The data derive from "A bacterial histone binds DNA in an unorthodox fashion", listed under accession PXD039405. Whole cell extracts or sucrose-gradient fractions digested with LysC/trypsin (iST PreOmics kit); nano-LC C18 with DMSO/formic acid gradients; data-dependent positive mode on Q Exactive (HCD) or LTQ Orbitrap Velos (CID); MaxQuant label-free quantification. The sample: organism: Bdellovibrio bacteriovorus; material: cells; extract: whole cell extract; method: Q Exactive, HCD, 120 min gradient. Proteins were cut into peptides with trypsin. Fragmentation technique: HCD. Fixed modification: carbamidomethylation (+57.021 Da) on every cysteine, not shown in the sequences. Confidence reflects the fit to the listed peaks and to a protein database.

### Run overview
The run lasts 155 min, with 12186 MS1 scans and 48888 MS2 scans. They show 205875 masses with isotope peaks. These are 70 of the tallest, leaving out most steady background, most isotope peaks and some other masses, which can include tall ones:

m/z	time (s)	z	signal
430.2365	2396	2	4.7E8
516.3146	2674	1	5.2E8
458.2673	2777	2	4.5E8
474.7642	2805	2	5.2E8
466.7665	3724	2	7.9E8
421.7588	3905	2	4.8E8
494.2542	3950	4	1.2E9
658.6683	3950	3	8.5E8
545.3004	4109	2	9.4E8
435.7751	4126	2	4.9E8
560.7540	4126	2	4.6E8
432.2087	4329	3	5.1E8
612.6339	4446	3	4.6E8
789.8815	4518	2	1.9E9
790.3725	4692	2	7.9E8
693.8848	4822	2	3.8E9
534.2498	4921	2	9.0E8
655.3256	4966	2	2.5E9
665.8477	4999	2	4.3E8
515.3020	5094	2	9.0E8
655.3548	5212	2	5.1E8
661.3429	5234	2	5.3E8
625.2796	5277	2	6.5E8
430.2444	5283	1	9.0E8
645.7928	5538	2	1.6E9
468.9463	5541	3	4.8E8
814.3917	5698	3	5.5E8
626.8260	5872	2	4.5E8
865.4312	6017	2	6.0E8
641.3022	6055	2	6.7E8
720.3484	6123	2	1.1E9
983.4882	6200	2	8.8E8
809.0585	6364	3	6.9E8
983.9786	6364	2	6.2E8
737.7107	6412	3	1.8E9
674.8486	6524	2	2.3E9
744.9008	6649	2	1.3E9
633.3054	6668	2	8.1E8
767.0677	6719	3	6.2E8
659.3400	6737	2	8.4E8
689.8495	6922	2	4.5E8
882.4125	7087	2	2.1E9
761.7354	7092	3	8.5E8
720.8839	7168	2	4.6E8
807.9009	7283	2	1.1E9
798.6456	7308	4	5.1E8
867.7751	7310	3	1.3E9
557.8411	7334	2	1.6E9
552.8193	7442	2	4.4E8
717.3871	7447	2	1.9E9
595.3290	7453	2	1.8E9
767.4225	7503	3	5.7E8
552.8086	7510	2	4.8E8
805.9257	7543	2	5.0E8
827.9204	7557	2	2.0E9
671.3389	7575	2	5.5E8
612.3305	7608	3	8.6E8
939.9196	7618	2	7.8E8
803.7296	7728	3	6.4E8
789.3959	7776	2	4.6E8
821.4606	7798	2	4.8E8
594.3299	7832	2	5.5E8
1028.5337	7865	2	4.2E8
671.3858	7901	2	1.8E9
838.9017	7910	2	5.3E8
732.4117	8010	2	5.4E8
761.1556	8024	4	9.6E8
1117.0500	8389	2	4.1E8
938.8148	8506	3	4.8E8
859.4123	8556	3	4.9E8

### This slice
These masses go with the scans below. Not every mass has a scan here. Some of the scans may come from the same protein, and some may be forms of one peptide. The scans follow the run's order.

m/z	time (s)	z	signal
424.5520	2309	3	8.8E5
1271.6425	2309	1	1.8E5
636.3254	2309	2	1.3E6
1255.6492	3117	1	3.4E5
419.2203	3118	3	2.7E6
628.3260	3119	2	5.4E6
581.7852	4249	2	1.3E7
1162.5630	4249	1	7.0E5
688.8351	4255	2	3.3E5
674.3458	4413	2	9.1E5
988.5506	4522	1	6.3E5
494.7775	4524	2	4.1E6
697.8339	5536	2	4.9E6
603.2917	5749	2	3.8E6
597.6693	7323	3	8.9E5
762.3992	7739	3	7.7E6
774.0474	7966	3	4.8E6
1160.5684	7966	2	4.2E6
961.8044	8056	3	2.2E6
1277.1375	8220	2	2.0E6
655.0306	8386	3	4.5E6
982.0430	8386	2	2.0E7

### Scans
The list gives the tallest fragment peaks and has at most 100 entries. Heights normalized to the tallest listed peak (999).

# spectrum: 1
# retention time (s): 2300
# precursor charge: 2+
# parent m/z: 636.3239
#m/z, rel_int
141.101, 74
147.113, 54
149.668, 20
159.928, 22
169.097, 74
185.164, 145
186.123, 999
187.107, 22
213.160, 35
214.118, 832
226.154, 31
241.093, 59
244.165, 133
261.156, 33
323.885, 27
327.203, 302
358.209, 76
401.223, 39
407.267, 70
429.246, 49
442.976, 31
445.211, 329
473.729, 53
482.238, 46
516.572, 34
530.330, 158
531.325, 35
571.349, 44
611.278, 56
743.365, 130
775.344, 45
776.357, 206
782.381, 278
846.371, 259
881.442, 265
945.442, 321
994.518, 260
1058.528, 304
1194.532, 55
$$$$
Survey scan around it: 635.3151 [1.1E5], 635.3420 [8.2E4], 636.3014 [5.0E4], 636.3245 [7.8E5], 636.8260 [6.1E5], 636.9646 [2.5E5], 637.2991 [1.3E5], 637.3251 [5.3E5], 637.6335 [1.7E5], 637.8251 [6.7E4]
Matched peaks: 147.113 = y1 +K | 775.344 = y6 | 846.371 = y7 +A | 945.442 = y8 +V | 1058.528 = y9 +I | 214.118 = b2 +NV | 327.203 = b3 +I | 482.238 = y4-H2O | 611.278 = y5-NH3 | 782.381 = y7-CH4SO | 881.442 = y8-CH4SO | 186.123 = a2 | 185.164 = internal VI-CO | 213.160 = internal VI
Candidate: NVIVAM(ox)QHTDK (secure)
From: 3-oxoacid CoA-transferase subunit B (Bd2097, Q6MLB7)

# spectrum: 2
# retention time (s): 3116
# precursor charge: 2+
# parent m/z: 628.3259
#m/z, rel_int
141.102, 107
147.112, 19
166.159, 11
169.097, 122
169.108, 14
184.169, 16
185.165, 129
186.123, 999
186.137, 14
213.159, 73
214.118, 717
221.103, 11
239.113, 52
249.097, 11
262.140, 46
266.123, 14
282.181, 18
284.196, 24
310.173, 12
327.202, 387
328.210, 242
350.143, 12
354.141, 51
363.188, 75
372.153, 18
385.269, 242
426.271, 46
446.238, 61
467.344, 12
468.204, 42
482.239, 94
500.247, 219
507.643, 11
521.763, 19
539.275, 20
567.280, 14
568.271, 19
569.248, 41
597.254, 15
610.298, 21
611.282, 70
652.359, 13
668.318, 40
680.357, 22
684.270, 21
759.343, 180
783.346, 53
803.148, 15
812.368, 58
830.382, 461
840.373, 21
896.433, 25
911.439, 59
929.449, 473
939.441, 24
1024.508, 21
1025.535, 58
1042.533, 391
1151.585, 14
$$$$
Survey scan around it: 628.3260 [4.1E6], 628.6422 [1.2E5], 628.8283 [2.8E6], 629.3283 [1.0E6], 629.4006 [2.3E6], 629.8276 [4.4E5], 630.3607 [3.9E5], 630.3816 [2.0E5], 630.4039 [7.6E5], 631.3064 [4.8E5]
Compared with scan 1, the neutral mass is about 16.00 Da lighter. Recurring here: that scan's b2, b3 and y1. Moved by the same mass: scan 1's y6 to 759.343, y7 to 830.382, y8 to 929.449, y9 to 1042.533.
Matched peaks: 147.112 = y1 +K | 262.140 = y2 +D | 363.188 = y3 +T | 500.247 = y4 +H | 759.343 = y6 +MQ | 830.382 = y7 +A | 929.449 = y8 +V | 1042.533 = y9 +I | 214.118 = b2 +NV | 327.202 = b3 +I | 426.271 = b4 +V | 482.239 = y4-H2O | 610.298 = y5-H2O | 611.282 = y5-NH3 | 812.368 = y7-H2O | 911.439 = y8-H2O | 310.173 = b3-NH3 | 186.123 = a2 | 185.165 = internal VI-CO | 213.159 = internal VI | 221.103 = internal HT-H2O | 239.113 = internal HT | 266.123 = internal QH | 284.196 = internal IVA | 354.141 = internal HTD | 468.204 = internal AMQH
Candidate: NVIVAMQHTDK (secure)
From: 3-oxoacid CoA-transferase subunit B (Bd2097, Q6MLB7)

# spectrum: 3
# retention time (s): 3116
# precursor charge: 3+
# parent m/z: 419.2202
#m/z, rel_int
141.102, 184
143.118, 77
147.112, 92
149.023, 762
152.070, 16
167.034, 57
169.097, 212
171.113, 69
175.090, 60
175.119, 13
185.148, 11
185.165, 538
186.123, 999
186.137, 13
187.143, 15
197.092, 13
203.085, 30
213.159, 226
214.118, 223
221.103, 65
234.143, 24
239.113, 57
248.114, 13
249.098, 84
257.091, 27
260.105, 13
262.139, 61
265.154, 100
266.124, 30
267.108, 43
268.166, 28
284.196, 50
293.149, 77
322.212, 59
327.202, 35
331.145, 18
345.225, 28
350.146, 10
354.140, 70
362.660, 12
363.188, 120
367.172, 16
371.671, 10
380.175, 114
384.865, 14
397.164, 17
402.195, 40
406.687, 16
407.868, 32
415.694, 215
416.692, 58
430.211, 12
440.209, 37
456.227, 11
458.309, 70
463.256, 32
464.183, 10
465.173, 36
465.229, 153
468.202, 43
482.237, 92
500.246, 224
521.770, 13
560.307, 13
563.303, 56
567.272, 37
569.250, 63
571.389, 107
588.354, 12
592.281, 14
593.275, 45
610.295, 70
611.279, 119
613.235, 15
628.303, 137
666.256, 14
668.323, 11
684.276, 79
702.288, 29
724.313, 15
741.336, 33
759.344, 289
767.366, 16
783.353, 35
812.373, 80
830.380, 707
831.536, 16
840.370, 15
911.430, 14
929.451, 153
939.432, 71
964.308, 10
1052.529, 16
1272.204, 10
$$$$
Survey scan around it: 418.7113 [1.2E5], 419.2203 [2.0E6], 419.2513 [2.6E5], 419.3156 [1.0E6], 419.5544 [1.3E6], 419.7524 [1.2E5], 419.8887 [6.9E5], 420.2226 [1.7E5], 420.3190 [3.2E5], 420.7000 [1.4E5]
The same neutral mass as scan 2, in a different charge state and at about the same time. Shared peaks include that scan's b3, y1, y2, y3, y4, y6, y7 and y8.
Matched peaks: 147.112 = y1 +K | 262.139 = y2 +D | 363.188 = y3 +T | 500.246 = y4 +H | 628.303 = y5 +Q | 759.344 = y6 +M | 380.175 = y6²⁺ | 830.380 = y7 +A | 415.694 = y7²⁺ | 929.451 = y8 +V | 465.229 = y8²⁺ | 521.770 = y9²⁺ +I | 214.118 = b2 +NV | 327.202 = b3 +I | 482.237 = y4-H2O | 610.295 = y5-H2O | 611.279 = y5-NH3 | 741.336 = y6-H2O | 812.373 = y7-H2O | 406.687 = y7-H2O²⁺ | 911.430 = y8-H2O | 456.227 = y8-H2O²⁺ | 197.092 = b2-NH3 | 186.123 = a2 | 143.118 = internal VA-CO | 171.113 = internal VA | 175.090 = internal AM-CO | 185.165 = internal VI-CO | 203.085 = internal AM | 213.159 = internal VI | 221.103 = internal HT-H2O | 239.113 = internal HT | 260.105 = internal MQ | 266.124 = internal QH | 284.196 = internal IVA | 331.145 = internal AMQ | 354.140 = internal HTD | 367.172 = internal QHT | 397.164 = internal MQH | 430.211 = internal VAMQ | 468.202 = internal AMQH
Candidate: NVIVAMQHTDK (secure)
From: 3-oxoacid CoA-transferase subunit B (Bd2097, Q6MLB7)

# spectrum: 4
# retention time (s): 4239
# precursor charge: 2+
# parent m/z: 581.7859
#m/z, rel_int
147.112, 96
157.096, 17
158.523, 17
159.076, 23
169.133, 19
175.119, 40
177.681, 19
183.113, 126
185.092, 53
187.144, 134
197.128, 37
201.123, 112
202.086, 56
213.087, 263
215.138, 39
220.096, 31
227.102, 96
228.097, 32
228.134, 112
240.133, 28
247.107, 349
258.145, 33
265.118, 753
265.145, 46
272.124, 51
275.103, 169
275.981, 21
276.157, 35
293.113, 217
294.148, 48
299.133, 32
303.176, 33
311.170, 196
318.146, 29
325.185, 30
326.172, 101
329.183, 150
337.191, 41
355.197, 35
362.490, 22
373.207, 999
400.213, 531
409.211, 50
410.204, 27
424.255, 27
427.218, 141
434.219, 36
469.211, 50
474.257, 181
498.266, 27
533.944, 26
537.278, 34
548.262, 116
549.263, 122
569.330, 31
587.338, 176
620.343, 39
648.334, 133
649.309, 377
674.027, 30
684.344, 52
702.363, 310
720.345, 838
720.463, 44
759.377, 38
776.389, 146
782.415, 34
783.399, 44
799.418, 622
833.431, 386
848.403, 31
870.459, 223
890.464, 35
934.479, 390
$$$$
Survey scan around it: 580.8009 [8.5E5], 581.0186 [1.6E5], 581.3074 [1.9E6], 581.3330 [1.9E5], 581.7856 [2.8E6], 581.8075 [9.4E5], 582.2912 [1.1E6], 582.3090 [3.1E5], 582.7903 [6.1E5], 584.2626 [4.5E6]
Matched peaks: 147.112 = y1 +K | 276.157 = y2 +E | 373.207 = y3 +P | 474.257 = y4 +T | 587.338 = y5 +L | 702.363 = y6 +D | 799.418 = y7 +P | 400.213 = y7²⁺ | 870.459 = y8 +A | 293.113 = b2 +EY | 258.145 = y2-H2O | 355.197 = y3-H2O | 569.330 = y5-H2O | 427.218 = y8-NH3²⁺ | 275.103 = b2-H2O | 265.118 = a2 | 185.092 = internal PD-CO | 187.144 = internal LT-CO | 197.128 = internal LT-H2O | 213.087 = internal PD | 215.138 = internal LT | 227.102 = internal PE | 326.172 = internal PDL
Candidate: EYAPDLTPEK (secure)
From: 3-oxoacid CoA-transferase subunit B (Bd2097, Q6MLB7)

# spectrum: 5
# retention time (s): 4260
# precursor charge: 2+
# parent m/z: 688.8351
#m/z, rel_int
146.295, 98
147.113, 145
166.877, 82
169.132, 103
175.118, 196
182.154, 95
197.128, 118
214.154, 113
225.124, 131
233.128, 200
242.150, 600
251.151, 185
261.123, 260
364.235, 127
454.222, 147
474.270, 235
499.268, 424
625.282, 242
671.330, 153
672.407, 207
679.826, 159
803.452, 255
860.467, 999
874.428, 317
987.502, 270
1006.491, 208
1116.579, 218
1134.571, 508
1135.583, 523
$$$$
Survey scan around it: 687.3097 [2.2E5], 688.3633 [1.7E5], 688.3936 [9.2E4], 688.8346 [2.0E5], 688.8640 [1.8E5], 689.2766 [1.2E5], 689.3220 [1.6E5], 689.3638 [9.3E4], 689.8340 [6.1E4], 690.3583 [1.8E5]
Matched peaks: 175.118 = y1 +R | 474.270 = y4 +GIE | 672.407 = y6 +VV | 803.452 = y7 +M | 860.467 = y8 +G | 499.268 = y9²⁺ +H | 679.826 = precursor-H2O²⁺
Candidate: ESYHGMVVGIER (secure)
From: Cation:proton antiporter (Bd2084, Q6MLC8)

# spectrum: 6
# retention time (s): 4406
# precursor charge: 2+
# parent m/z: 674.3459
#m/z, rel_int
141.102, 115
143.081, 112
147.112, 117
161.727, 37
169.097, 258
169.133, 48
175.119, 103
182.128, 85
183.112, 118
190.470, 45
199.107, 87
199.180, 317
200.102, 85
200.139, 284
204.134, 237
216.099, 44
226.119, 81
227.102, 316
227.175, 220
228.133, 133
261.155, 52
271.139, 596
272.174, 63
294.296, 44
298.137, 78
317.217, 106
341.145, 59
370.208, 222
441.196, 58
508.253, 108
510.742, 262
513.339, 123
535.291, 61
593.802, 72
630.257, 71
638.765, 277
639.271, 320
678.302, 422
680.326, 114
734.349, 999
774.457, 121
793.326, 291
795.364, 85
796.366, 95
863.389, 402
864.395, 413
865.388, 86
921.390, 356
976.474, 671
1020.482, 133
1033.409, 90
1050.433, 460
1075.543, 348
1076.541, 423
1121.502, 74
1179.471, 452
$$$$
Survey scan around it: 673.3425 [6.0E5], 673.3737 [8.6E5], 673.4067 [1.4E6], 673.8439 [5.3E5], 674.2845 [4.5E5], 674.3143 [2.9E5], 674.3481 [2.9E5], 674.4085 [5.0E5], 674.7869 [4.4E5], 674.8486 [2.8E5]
Matched peaks: 175.119 = y1 +R | 508.253 = y4 +MTT | 734.349 = y6 +PE | 863.389 = y7 +E | 976.474 = y8 +L | 1075.543 = y9 +V | 143.081 = b2 +AA | 271.139 = b3 +Q | 370.208 = b4 +V | 864.395 = y7 13C | 1076.541 = y9 13C
Candidate: AAQVLEPEMTTR isolated at M+2 (secure)
From: Cation:proton antiporter (Bd2084, Q6MLC8)

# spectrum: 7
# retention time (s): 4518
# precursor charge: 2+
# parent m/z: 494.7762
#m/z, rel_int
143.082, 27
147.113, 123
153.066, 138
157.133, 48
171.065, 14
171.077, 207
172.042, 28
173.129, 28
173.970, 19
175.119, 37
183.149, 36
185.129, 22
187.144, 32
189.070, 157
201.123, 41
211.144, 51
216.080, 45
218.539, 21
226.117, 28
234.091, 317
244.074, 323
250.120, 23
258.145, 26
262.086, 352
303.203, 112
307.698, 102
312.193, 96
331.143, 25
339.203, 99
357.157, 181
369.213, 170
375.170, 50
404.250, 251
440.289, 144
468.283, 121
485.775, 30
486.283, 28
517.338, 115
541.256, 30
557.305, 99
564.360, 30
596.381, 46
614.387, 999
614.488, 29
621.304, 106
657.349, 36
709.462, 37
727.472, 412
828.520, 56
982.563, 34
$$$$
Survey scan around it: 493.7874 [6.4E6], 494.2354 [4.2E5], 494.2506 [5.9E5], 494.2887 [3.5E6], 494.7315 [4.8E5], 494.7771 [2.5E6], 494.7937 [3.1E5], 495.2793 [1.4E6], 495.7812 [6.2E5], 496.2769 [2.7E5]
Matched peaks: 147.113 = y1 +K | 303.203 = y3 +GV | 404.250 = y4 +T | 517.338 = y5 +L | 614.387 = y6 +P | 307.698 = y6²⁺ | 727.472 = y7 +L | 828.520 = y8 +T | 262.086 = b2 +CT | 375.170 = b3 +L | 596.381 = y6-H2O | 709.462 = y7-H2O | 244.074 = b2-H2O | 357.157 = b3-H2O | 234.091 = a2 | 485.775 = precursor-H2O²⁺ | 183.149 = internal LP-CO | 211.144 = internal LP | 258.145 = internal TGV | 312.193 = internal TLP | 369.213 = internal PLTG | 468.283 = internal PLTGV
Candidate: CTLPLTGVK (secure)
From: 3-oxoacid CoA-transferase subunit B (Bd2097, Q6MLB7)

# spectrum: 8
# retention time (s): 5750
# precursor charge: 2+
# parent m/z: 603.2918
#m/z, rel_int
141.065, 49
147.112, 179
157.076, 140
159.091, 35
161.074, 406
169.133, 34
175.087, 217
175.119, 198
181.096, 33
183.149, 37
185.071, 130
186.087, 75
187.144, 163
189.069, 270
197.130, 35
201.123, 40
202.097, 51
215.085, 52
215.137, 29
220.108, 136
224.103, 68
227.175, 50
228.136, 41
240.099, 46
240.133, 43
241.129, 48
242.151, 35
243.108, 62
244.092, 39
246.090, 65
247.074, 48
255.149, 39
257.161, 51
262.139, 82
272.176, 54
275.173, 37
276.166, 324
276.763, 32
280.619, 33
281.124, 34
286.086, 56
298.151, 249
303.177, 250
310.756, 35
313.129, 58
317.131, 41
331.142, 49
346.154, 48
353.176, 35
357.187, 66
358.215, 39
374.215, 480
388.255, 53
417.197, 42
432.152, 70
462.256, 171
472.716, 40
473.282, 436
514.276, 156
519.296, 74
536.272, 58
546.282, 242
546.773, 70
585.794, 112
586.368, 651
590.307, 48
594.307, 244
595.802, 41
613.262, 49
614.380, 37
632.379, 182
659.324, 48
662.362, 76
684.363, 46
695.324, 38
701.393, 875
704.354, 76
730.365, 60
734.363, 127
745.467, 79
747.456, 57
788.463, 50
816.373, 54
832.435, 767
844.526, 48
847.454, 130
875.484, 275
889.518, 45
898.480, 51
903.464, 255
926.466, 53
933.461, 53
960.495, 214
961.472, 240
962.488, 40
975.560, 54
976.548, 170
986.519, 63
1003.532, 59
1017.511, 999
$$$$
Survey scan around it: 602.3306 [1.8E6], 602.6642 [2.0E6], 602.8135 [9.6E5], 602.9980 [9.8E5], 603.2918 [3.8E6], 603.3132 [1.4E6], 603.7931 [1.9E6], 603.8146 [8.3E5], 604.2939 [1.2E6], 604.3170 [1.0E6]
Matched peaks: 175.119 = y1 +R | 303.177 = y3 +GA | 374.215 = y4 +A | 473.282 = y5 +V | 586.368 = y6 +L | 701.393 = y7 +D | 832.435 = y8 +M | 903.464 = y9 +A | 960.495 = y10 +G | 1017.511 = y11 +G | 189.069 = b2 +GM | 246.090 = b3 +G | 357.187 = y4-NH3 | 684.363 = y7-NH3 | 161.074 = a2 | 186.087 = internal GGA | 228.136 = internal VAG | 247.074 = internal MD
Candidate: GMGGAMDLVAGAR (secure)
From: 3-oxoacid CoA-transferase subunit B (Bd2097, Q6MLB7)

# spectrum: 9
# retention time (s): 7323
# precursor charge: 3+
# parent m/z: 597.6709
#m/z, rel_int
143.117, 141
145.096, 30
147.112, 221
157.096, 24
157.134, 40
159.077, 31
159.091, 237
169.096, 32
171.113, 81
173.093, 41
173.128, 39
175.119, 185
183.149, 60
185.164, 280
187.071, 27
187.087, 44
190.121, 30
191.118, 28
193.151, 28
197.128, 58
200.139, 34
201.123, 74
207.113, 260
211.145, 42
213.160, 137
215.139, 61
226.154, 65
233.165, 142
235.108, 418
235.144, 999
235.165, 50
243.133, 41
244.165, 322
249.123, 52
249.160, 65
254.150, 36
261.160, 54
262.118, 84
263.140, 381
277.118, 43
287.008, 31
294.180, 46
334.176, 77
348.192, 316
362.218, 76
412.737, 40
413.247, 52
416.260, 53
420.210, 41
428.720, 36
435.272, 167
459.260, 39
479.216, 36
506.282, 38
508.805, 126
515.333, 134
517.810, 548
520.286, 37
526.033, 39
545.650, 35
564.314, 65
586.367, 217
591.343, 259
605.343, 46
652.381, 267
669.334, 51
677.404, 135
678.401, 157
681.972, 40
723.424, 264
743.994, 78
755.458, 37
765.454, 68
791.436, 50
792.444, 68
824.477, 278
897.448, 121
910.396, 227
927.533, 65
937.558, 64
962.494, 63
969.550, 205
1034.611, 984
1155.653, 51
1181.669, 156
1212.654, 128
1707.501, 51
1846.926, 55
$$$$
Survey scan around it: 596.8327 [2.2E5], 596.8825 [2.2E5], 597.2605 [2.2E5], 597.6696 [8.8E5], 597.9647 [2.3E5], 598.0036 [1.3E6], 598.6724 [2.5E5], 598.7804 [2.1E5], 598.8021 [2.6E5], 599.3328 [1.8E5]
Matched peaks: 175.119 = y1 +R | 416.260 = y4 +AAV | 515.333 = y5 +V | 586.367 = y6 +A | 723.424 = y7 +H | 362.218 = y7²⁺ | 824.477 = y8 +T | 412.737 = y8²⁺ | 937.558 = y9 +L | 1034.611 = y10 +P | 517.810 = y10²⁺ | 1181.669 = y11 +F | 591.343 = y11²⁺ | 263.140 = b2 +YV | 334.176 = b3 +A | 508.805 = y10-H2O²⁺ | 235.144 = a2 | 143.117 = internal VA-CO | 171.113 = internal VA | 183.149 = internal PL-CO | 197.128 = internal LT-H2O | 207.113 = internal AY-CO | 211.145 = internal PL | 215.139 = internal LT | 233.165 = internal LF-CO | 235.108 = internal AY | 261.160 = internal LF | 348.192 = internal AYL | 459.260 = internal FPLT | 520.286 = internal PLTHA
Candidate: YVAYLFPLTHAVAAVR (secure)
From: Transport permease protein (nodJ, Q6MRE8)

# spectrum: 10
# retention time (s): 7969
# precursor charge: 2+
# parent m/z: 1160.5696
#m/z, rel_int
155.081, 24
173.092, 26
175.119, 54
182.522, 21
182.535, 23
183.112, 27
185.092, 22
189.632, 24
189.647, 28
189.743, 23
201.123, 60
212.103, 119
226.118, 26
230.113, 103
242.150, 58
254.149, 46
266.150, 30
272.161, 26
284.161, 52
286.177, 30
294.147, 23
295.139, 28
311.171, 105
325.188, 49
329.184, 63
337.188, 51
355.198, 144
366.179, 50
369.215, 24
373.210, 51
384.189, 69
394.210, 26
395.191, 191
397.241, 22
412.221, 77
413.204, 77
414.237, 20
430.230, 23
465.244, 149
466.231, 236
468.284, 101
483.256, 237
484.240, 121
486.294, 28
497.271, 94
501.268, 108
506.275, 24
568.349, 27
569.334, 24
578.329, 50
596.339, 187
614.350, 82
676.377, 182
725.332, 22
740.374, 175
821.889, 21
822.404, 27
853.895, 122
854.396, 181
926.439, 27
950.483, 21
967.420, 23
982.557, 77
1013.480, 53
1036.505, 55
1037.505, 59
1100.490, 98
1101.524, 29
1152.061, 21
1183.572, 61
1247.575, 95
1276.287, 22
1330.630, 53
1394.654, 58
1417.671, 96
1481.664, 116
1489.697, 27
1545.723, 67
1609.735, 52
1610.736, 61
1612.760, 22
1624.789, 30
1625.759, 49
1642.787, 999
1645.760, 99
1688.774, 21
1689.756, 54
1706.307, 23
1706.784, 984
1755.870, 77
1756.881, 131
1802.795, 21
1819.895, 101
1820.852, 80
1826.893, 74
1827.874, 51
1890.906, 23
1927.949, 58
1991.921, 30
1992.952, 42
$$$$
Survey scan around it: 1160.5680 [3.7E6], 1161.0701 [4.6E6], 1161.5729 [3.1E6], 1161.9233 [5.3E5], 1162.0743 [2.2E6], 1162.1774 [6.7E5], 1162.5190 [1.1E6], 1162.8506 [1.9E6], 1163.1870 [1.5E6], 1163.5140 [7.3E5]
Matched peaks: 175.119 = y1 +R | 506.275 = y4 +AM(ox)I | 740.374 = y6 +SF | 926.439 = y8 +AD | 1013.480 = y9 +S | 1100.490 = y10 +S | 1247.575 = y11 +F | 1394.654 = y12 +F | 1481.664 = y13 +S | 1609.735 = y15 +GA | 1706.784 = y16 +P | 853.895 = y16²⁺ | 1890.906 = y18 +AL | 230.113 = b2 +QT | 329.184 = b3 +V | 430.230 = b4 +T | 501.268 = b5 +A | 614.350 = b6 +L | 676.377 = y6-CH4SO | 1036.505 = y10-CH4SO | 1183.572 = y11-CH4SO | 1417.671 = y13-CH4SO | 1545.723 = y15-CH4SO | 1642.787 = y16-CH4SO | 1688.774 = y16-H2O | 1689.756 = y16-NH3 | 1755.870 = y17-CH4SO | 1927.949 = y19-CH4SO | 1037.505 = y20-NH3²⁺ | 212.103 = b2-H2O | 311.171 = b3-H2O | 412.221 = b4-H2O | 413.204 = b4-NH3 | 483.256 = b5-H2O | 484.240 = b5-NH3 | 596.339 = b6-H2O | 1152.061 = precursor-NH3²⁺ | 155.081 = internal PG | 173.092 = internal TA | 183.112 = internal TV-H2O | 201.123 = internal TV | 226.118 = internal PGA | 254.149 = internal VTA-H2O | 272.161 = internal VTA | 286.177 = internal TAL | 373.210 = internal TVTA | 854.396 = y16²⁺ 13C | 1610.736 = y15 13C | 1756.881 = y17-CH4SO 13C
Candidate: QTVTALPGASFFSSADSFAM(ox)IR (secure)
From: 3-oxoacid CoA-transferase subunit B (Bd2097, Q6MLB7)

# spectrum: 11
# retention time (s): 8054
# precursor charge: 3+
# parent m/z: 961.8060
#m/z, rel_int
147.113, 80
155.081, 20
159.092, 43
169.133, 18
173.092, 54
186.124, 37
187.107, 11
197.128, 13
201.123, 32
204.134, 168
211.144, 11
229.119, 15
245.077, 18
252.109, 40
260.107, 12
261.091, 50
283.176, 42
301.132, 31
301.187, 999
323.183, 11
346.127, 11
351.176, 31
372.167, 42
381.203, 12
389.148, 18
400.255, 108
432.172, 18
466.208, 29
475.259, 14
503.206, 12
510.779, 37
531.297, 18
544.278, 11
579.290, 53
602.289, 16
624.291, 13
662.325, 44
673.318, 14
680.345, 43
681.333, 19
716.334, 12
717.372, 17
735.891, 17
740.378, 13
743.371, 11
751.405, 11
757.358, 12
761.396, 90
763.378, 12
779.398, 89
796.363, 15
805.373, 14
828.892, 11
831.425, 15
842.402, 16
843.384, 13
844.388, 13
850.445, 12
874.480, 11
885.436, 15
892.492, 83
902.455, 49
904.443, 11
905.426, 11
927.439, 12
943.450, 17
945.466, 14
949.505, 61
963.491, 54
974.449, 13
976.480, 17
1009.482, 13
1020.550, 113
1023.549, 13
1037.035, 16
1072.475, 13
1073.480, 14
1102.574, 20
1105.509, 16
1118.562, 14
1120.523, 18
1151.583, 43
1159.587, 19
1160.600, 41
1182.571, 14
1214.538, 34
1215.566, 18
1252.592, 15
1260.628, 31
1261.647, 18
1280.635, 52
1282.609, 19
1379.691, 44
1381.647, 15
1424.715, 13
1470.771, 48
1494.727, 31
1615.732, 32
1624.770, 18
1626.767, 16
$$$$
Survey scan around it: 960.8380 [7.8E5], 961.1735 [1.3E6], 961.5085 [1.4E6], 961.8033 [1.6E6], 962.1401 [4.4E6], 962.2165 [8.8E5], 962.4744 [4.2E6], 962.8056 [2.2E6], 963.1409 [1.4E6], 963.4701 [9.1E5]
Matched peaks: 147.113 = y1 +K | 204.134 = y2 +G | 301.187 = y3 +P | 400.255 = y4 +V | 531.297 = y5 +M | 717.372 = y6 +W | 831.425 = y7 +N | 902.455 = y8 +A | 1102.574 = y10 +SI | 1159.587 = y11 +G | 1260.628 = y12 +T | 252.109 = b3 +GGH | 351.176 = b4 +V | 466.208 = b5 +D | 579.290 = b6 +L | 680.345 = b7 +T | 779.398 = b8 +V | 892.492 = b9 +L | 949.505 = b10 +G | 475.259 = b10²⁺ | 1020.550 = b11 +A | 510.779 = b11²⁺ | 1151.583 = b12 +M | 1280.635 = b13 +E | 1379.691 = b14 +V | 1494.727 = b15 +D | 186.124 = y2-H2O | 187.107 = y2-NH3 | 283.176 = y3-H2O | 885.436 = y8-NH3 | 662.325 = b7-H2O | 761.396 = b8-H2O | 381.203 = b8-H2O²⁺ | 874.480 = b9-H2O | 323.183 = a4 | 751.405 = a8 | 155.081 = internal PG | 169.133 = internal VP-CO | 197.128 = internal VP | 201.123 = internal TV | 229.119 = internal DL | 245.077 = internal DE | 260.107 = internal GAM | 261.091 = internal ME | 301.132 = internal NW | 346.127 = internal DET | 372.167 = internal ANW | 389.148 = internal GAME | 432.172 = internal NWM | 503.206 = internal ANWM | 159.092 = imm. W
Candidate: GGHVDLTVLGAMEVDETGSIANWMVPGK (secure)
From: 3-oxoacid CoA-transferase subunit B (Bd2097, Q6MLB7)

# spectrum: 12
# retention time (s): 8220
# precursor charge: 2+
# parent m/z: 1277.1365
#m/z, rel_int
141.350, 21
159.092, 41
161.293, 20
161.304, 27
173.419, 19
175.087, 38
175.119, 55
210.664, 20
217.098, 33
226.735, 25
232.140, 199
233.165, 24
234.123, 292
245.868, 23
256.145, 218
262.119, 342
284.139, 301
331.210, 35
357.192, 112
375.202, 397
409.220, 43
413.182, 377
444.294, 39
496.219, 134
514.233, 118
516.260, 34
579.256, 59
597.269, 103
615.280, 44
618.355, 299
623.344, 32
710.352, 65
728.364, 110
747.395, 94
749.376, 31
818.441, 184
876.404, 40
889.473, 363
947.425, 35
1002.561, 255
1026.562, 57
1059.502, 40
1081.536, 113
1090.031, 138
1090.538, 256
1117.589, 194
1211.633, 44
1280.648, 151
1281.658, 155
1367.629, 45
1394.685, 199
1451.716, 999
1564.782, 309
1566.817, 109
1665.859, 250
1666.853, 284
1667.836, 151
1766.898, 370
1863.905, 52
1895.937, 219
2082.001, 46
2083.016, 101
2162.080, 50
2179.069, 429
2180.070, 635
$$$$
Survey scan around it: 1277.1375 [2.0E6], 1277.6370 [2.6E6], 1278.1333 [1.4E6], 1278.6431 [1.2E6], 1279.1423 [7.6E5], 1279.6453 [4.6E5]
Matched peaks: 175.119 = y1 +R | 232.140 = y2 +G | 331.210 = y3 +V | 444.294 = y4 +L | 618.355 = y6 +SS | 747.395 = y7 +E | 818.441 = y8 +A | 889.473 = y9 +A | 1002.561 = y10 +I | 1117.589 = y11 +D | 1280.648 = y12 +Y | 1394.685 = y13 +N | 1451.716 = y14 +G | 1564.782 = y15 +L | 1665.859 = y16 +T | 1766.898 = y17 +T | 1895.937 = y18 +E | 2082.001 = y19 +W | 2179.069 = y20 +P | 1090.031 = y20²⁺ | 262.119 = b2 +NF | 375.202 = b3 +L | 1081.536 = y20-NH3²⁺ | 357.192 = b3-H2O | 234.123 = a2 | 256.145 = internal PW-CO | 284.139 = internal PW | 413.182 = internal PWE | 514.233 = internal PWET | 615.280 = internal PWETT | 728.364 = internal PWETTL | 159.092 = imm. W | 1090.538 = y20²⁺ 13C | 1281.658 = y12 13C | 1666.853 = y16 13C | 2083.016 = y19 13C | 2180.070 = y20 13C
Candidate: NFLPWETTLGNYDIAAESSLVGR (secure)
From: Cation:proton antiporter (Bd2084, Q6MLC8)

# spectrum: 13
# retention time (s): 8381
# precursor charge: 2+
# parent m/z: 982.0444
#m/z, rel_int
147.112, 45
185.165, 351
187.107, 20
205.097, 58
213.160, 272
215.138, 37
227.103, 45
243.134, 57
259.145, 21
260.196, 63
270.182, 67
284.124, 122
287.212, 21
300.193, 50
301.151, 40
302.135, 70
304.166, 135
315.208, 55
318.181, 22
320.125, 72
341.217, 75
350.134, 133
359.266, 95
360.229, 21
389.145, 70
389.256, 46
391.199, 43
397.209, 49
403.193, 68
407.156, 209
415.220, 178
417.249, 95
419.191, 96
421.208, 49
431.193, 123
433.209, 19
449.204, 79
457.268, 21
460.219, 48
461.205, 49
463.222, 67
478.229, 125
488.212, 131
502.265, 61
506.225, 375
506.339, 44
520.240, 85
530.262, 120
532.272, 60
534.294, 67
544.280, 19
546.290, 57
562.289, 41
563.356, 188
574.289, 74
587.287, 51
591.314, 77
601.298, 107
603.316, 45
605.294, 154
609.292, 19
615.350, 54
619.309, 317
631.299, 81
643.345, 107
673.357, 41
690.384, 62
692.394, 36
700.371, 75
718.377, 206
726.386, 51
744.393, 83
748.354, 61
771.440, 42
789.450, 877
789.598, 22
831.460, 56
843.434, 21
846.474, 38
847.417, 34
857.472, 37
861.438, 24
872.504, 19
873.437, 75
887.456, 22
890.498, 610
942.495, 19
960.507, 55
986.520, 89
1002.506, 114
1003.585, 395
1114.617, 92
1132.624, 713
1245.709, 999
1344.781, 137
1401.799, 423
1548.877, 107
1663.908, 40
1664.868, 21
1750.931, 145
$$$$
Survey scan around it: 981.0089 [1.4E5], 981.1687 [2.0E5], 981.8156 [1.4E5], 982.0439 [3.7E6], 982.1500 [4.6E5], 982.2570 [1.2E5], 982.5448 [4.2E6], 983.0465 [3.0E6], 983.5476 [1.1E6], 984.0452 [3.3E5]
Matched peaks: 147.112 = y1 +K | 260.196 = y2 +L | 359.266 = y3 +V | 506.339 = y4 +F | 563.356 = y5 +G | 692.394 = y6 +E | 789.450 = y7 +P | 890.498 = y8 +T | 1003.585 = y9 +I | 1132.624 = y10 +E | 1245.709 = y11 +I | 1344.781 = y12 +V | 1401.799 = y13 +G | 1548.877 = y14 +F | 1663.908 = y15 +D | 1750.931 = y16 +S | 213.160 = b2 +IV | 300.193 = b3 +S | 415.220 = b4 +D | 562.289 = b5 +F | 619.309 = b6 +G | 718.377 = b7 +V | 831.460 = b8 +I | 960.507 = b9 +E | 771.440 = y7-H2O | 1114.617 = y10-H2O | 397.209 = b4-H2O | 544.280 = b5-H2O | 601.298 = b6-H2O | 700.371 = b7-H2O | 942.495 = b9-H2O | 185.165 = a2 | 534.294 = a5 | 591.314 = a6 | 690.384 = a7 | 187.107 = internal VS | 205.097 = internal FG | 215.138 = internal IT | 227.103 = internal PE | 243.134 = internal IE | 270.182 = internal GVI | 284.124 = internal PEG | 302.135 = internal VSD | 304.166 = internal FGV | 320.125 = internal DFG | 350.134 = internal SDF | 360.229 = internal FVL | 407.156 = internal SDFG | 417.249 = internal FGVI | 419.191 = internal DFGV | 431.193 = internal PEGF | 433.209 = internal EGFV | 449.204 = internal VSDF | 457.268 = internal IEIT | 530.262 = internal PEGFV | 643.345 = internal PEGFVL
Candidate: IVSDFGVIEITPEGFVLK (secure)
From: 3-oxoacid CoA-transferase subunit B (Bd2097, Q6MLB7)

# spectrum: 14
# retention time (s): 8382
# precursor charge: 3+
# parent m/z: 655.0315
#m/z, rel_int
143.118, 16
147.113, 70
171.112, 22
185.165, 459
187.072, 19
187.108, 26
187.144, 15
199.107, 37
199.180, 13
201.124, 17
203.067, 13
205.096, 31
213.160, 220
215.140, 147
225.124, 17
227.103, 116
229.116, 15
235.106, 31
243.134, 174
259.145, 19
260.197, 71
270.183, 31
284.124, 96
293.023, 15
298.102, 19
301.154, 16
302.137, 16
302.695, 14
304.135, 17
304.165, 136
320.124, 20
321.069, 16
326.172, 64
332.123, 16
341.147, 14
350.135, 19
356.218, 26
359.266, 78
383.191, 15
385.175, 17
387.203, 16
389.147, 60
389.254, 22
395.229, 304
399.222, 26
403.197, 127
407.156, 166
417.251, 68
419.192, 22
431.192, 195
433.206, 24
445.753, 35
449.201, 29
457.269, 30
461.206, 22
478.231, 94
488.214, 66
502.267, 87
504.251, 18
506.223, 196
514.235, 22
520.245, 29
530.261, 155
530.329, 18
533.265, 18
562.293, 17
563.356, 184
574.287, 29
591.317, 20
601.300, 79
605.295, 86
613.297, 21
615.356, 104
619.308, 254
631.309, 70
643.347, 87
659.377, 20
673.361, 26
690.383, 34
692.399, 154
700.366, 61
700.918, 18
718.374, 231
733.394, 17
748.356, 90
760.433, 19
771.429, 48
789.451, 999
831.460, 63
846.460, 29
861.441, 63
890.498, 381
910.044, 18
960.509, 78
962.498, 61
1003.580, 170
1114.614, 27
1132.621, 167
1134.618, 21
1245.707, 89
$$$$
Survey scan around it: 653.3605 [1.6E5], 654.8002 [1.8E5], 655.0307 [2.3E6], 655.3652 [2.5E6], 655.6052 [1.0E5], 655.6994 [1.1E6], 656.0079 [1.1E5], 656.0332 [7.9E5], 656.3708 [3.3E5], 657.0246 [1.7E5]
The same neutral mass as scan 13, at another charge and at about the same time. Recurring here: that scan's y3, y5, y6, y7, y8, y9, y10 and y11.
Matched peaks: 147.113 = y1 +K | 260.197 = y2 +L | 359.266 = y3 +V | 563.356 = y5 +GF | 692.399 = y6 +E | 789.451 = y7 +P | 395.229 = y7²⁺ | 890.498 = y8 +T | 445.753 = y8²⁺ | 1003.580 = y9 +I | 1132.621 = y10 +E | 1245.707 = y11 +I | 213.160 = b2 +IV | 562.293 = b5 +SDF | 619.308 = b6 +G | 718.374 = b7 +V | 831.460 = b8 +I | 960.509 = b9 +E | 1114.614 = y10-H2O | 601.300 = b6-H2O | 700.366 = b7-H2O | 185.165 = a2 | 591.317 = a6 | 690.383 = a7 | 171.112 = internal TP-CO | 187.072 = internal EG | 187.108 = internal VS | 187.144 = internal IT-CO | 199.107 = internal TP | 203.067 = internal SD | 205.096 = internal FG | 215.140 = internal IT | 225.124 = internal IE-H2O | 227.103 = internal PE | 243.134 = internal IE | 270.183 = internal GVI | 284.124 = internal PEG | 302.137 = internal VSD | 304.165 = internal FGV | 320.124 = internal DFG | 332.123 = internal SDF-H2O | 350.135 = internal SDF | 356.218 = internal IEI | 385.175 = internal TPEG | 399.222 = internal GVIE | 407.156 = internal SDFG | 417.251 = internal FGVI | 419.192 = internal DFGV | 431.192 = internal PEGF | 433.206 = internal EGFV | 449.201 = internal VSDF | 457.269 = internal IEIT | 530.261 = internal PEGFV | 643.347 = internal PEGFVL
Candidate: IVSDFGVIEITPEGFVLK (secure)
From: 3-oxoacid CoA-transferase subunit B (Bd2097, Q6MLB7)

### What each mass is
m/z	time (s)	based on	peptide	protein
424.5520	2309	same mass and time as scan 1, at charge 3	NVIVAM(ox)QHTDK	3-oxoacid CoA-transferase subunit B (Q6MLB7)
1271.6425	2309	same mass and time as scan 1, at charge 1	NVIVAM(ox)QHTDK	3-oxoacid CoA-transferase subunit B (Q6MLB7)
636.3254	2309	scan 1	NVIVAM(ox)QHTDK	3-oxoacid CoA-transferase subunit B (Q6MLB7)
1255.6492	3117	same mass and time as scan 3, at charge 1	NVIVAMQHTDK	3-oxoacid CoA-transferase subunit B (Q6MLB7)
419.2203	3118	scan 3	NVIVAMQHTDK	3-oxoacid CoA-transferase subunit B (Q6MLB7)
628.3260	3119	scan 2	NVIVAMQHTDK	3-oxoacid CoA-transferase subunit B (Q6MLB7)
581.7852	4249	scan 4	EYAPDLTPEK	3-oxoacid CoA-transferase subunit B (Q6MLB7)
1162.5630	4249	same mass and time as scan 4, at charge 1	EYAPDLTPEK	3-oxoacid CoA-transferase subunit B (Q6MLB7)
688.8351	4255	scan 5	ESYHGMVVGIER	Cation:proton antiporter (Q6MLC8)
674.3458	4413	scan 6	AAQVLEPEMTTR isolated at M+2	Cation:proton antiporter (Q6MLC8)
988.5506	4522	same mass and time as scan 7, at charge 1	CTLPLTGVK	3-oxoacid CoA-transferase subunit B (Q6MLB7)
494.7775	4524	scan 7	CTLPLTGVK	3-oxoacid CoA-transferase subunit B (Q6MLB7)
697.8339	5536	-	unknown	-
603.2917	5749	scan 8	GMGGAMDLVAGAR	3-oxoacid CoA-transferase subunit B (Q6MLB7)
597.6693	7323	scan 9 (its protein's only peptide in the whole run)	YVAYLFPLTHAVAAVR	nodJ (rests on one peptide)
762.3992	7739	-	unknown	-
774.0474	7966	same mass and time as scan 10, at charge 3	QTVTALPGASFFSSADSFAM(ox)IR	3-oxoacid CoA-transferase subunit B (Q6MLB7)
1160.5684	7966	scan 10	QTVTALPGASFFSSADSFAM(ox)IR	3-oxoacid CoA-transferase subunit B (Q6MLB7)
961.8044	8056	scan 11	GGHVDLTVLGAMEVDETGSIANWMVPGK	3-oxoacid CoA-transferase subunit B (Q6MLB7)
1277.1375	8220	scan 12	NFLPWETTLGNYDIAAESSLVGR	Cation:proton antiporter (Q6MLC8)
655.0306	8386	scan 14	IVSDFGVIEITPEGFVLK	3-oxoacid CoA-transferase subunit B (Q6MLB7)
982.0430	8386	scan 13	IVSDFGVIEITPEGFVLK	3-oxoacid CoA-transferase subunit B (Q6MLB7)

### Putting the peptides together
- Scans 1, 2, 3, 4, 7, 8, 10, 11, 13 and 14: 7 peptides of 3-oxoacid CoA-transferase subunit B (Bd2097, Q6MLB7). These scans cover residues 72-121, 125-148, 158-166 and 171-198 of its 218 residues.
- Scans 5, 6 and 12: 3 peptides of Cation:proton antiporter (Bd2084, Q6MLC8). These scans cover residues 579-601, 662-673 and 702-713 of its 746 residues.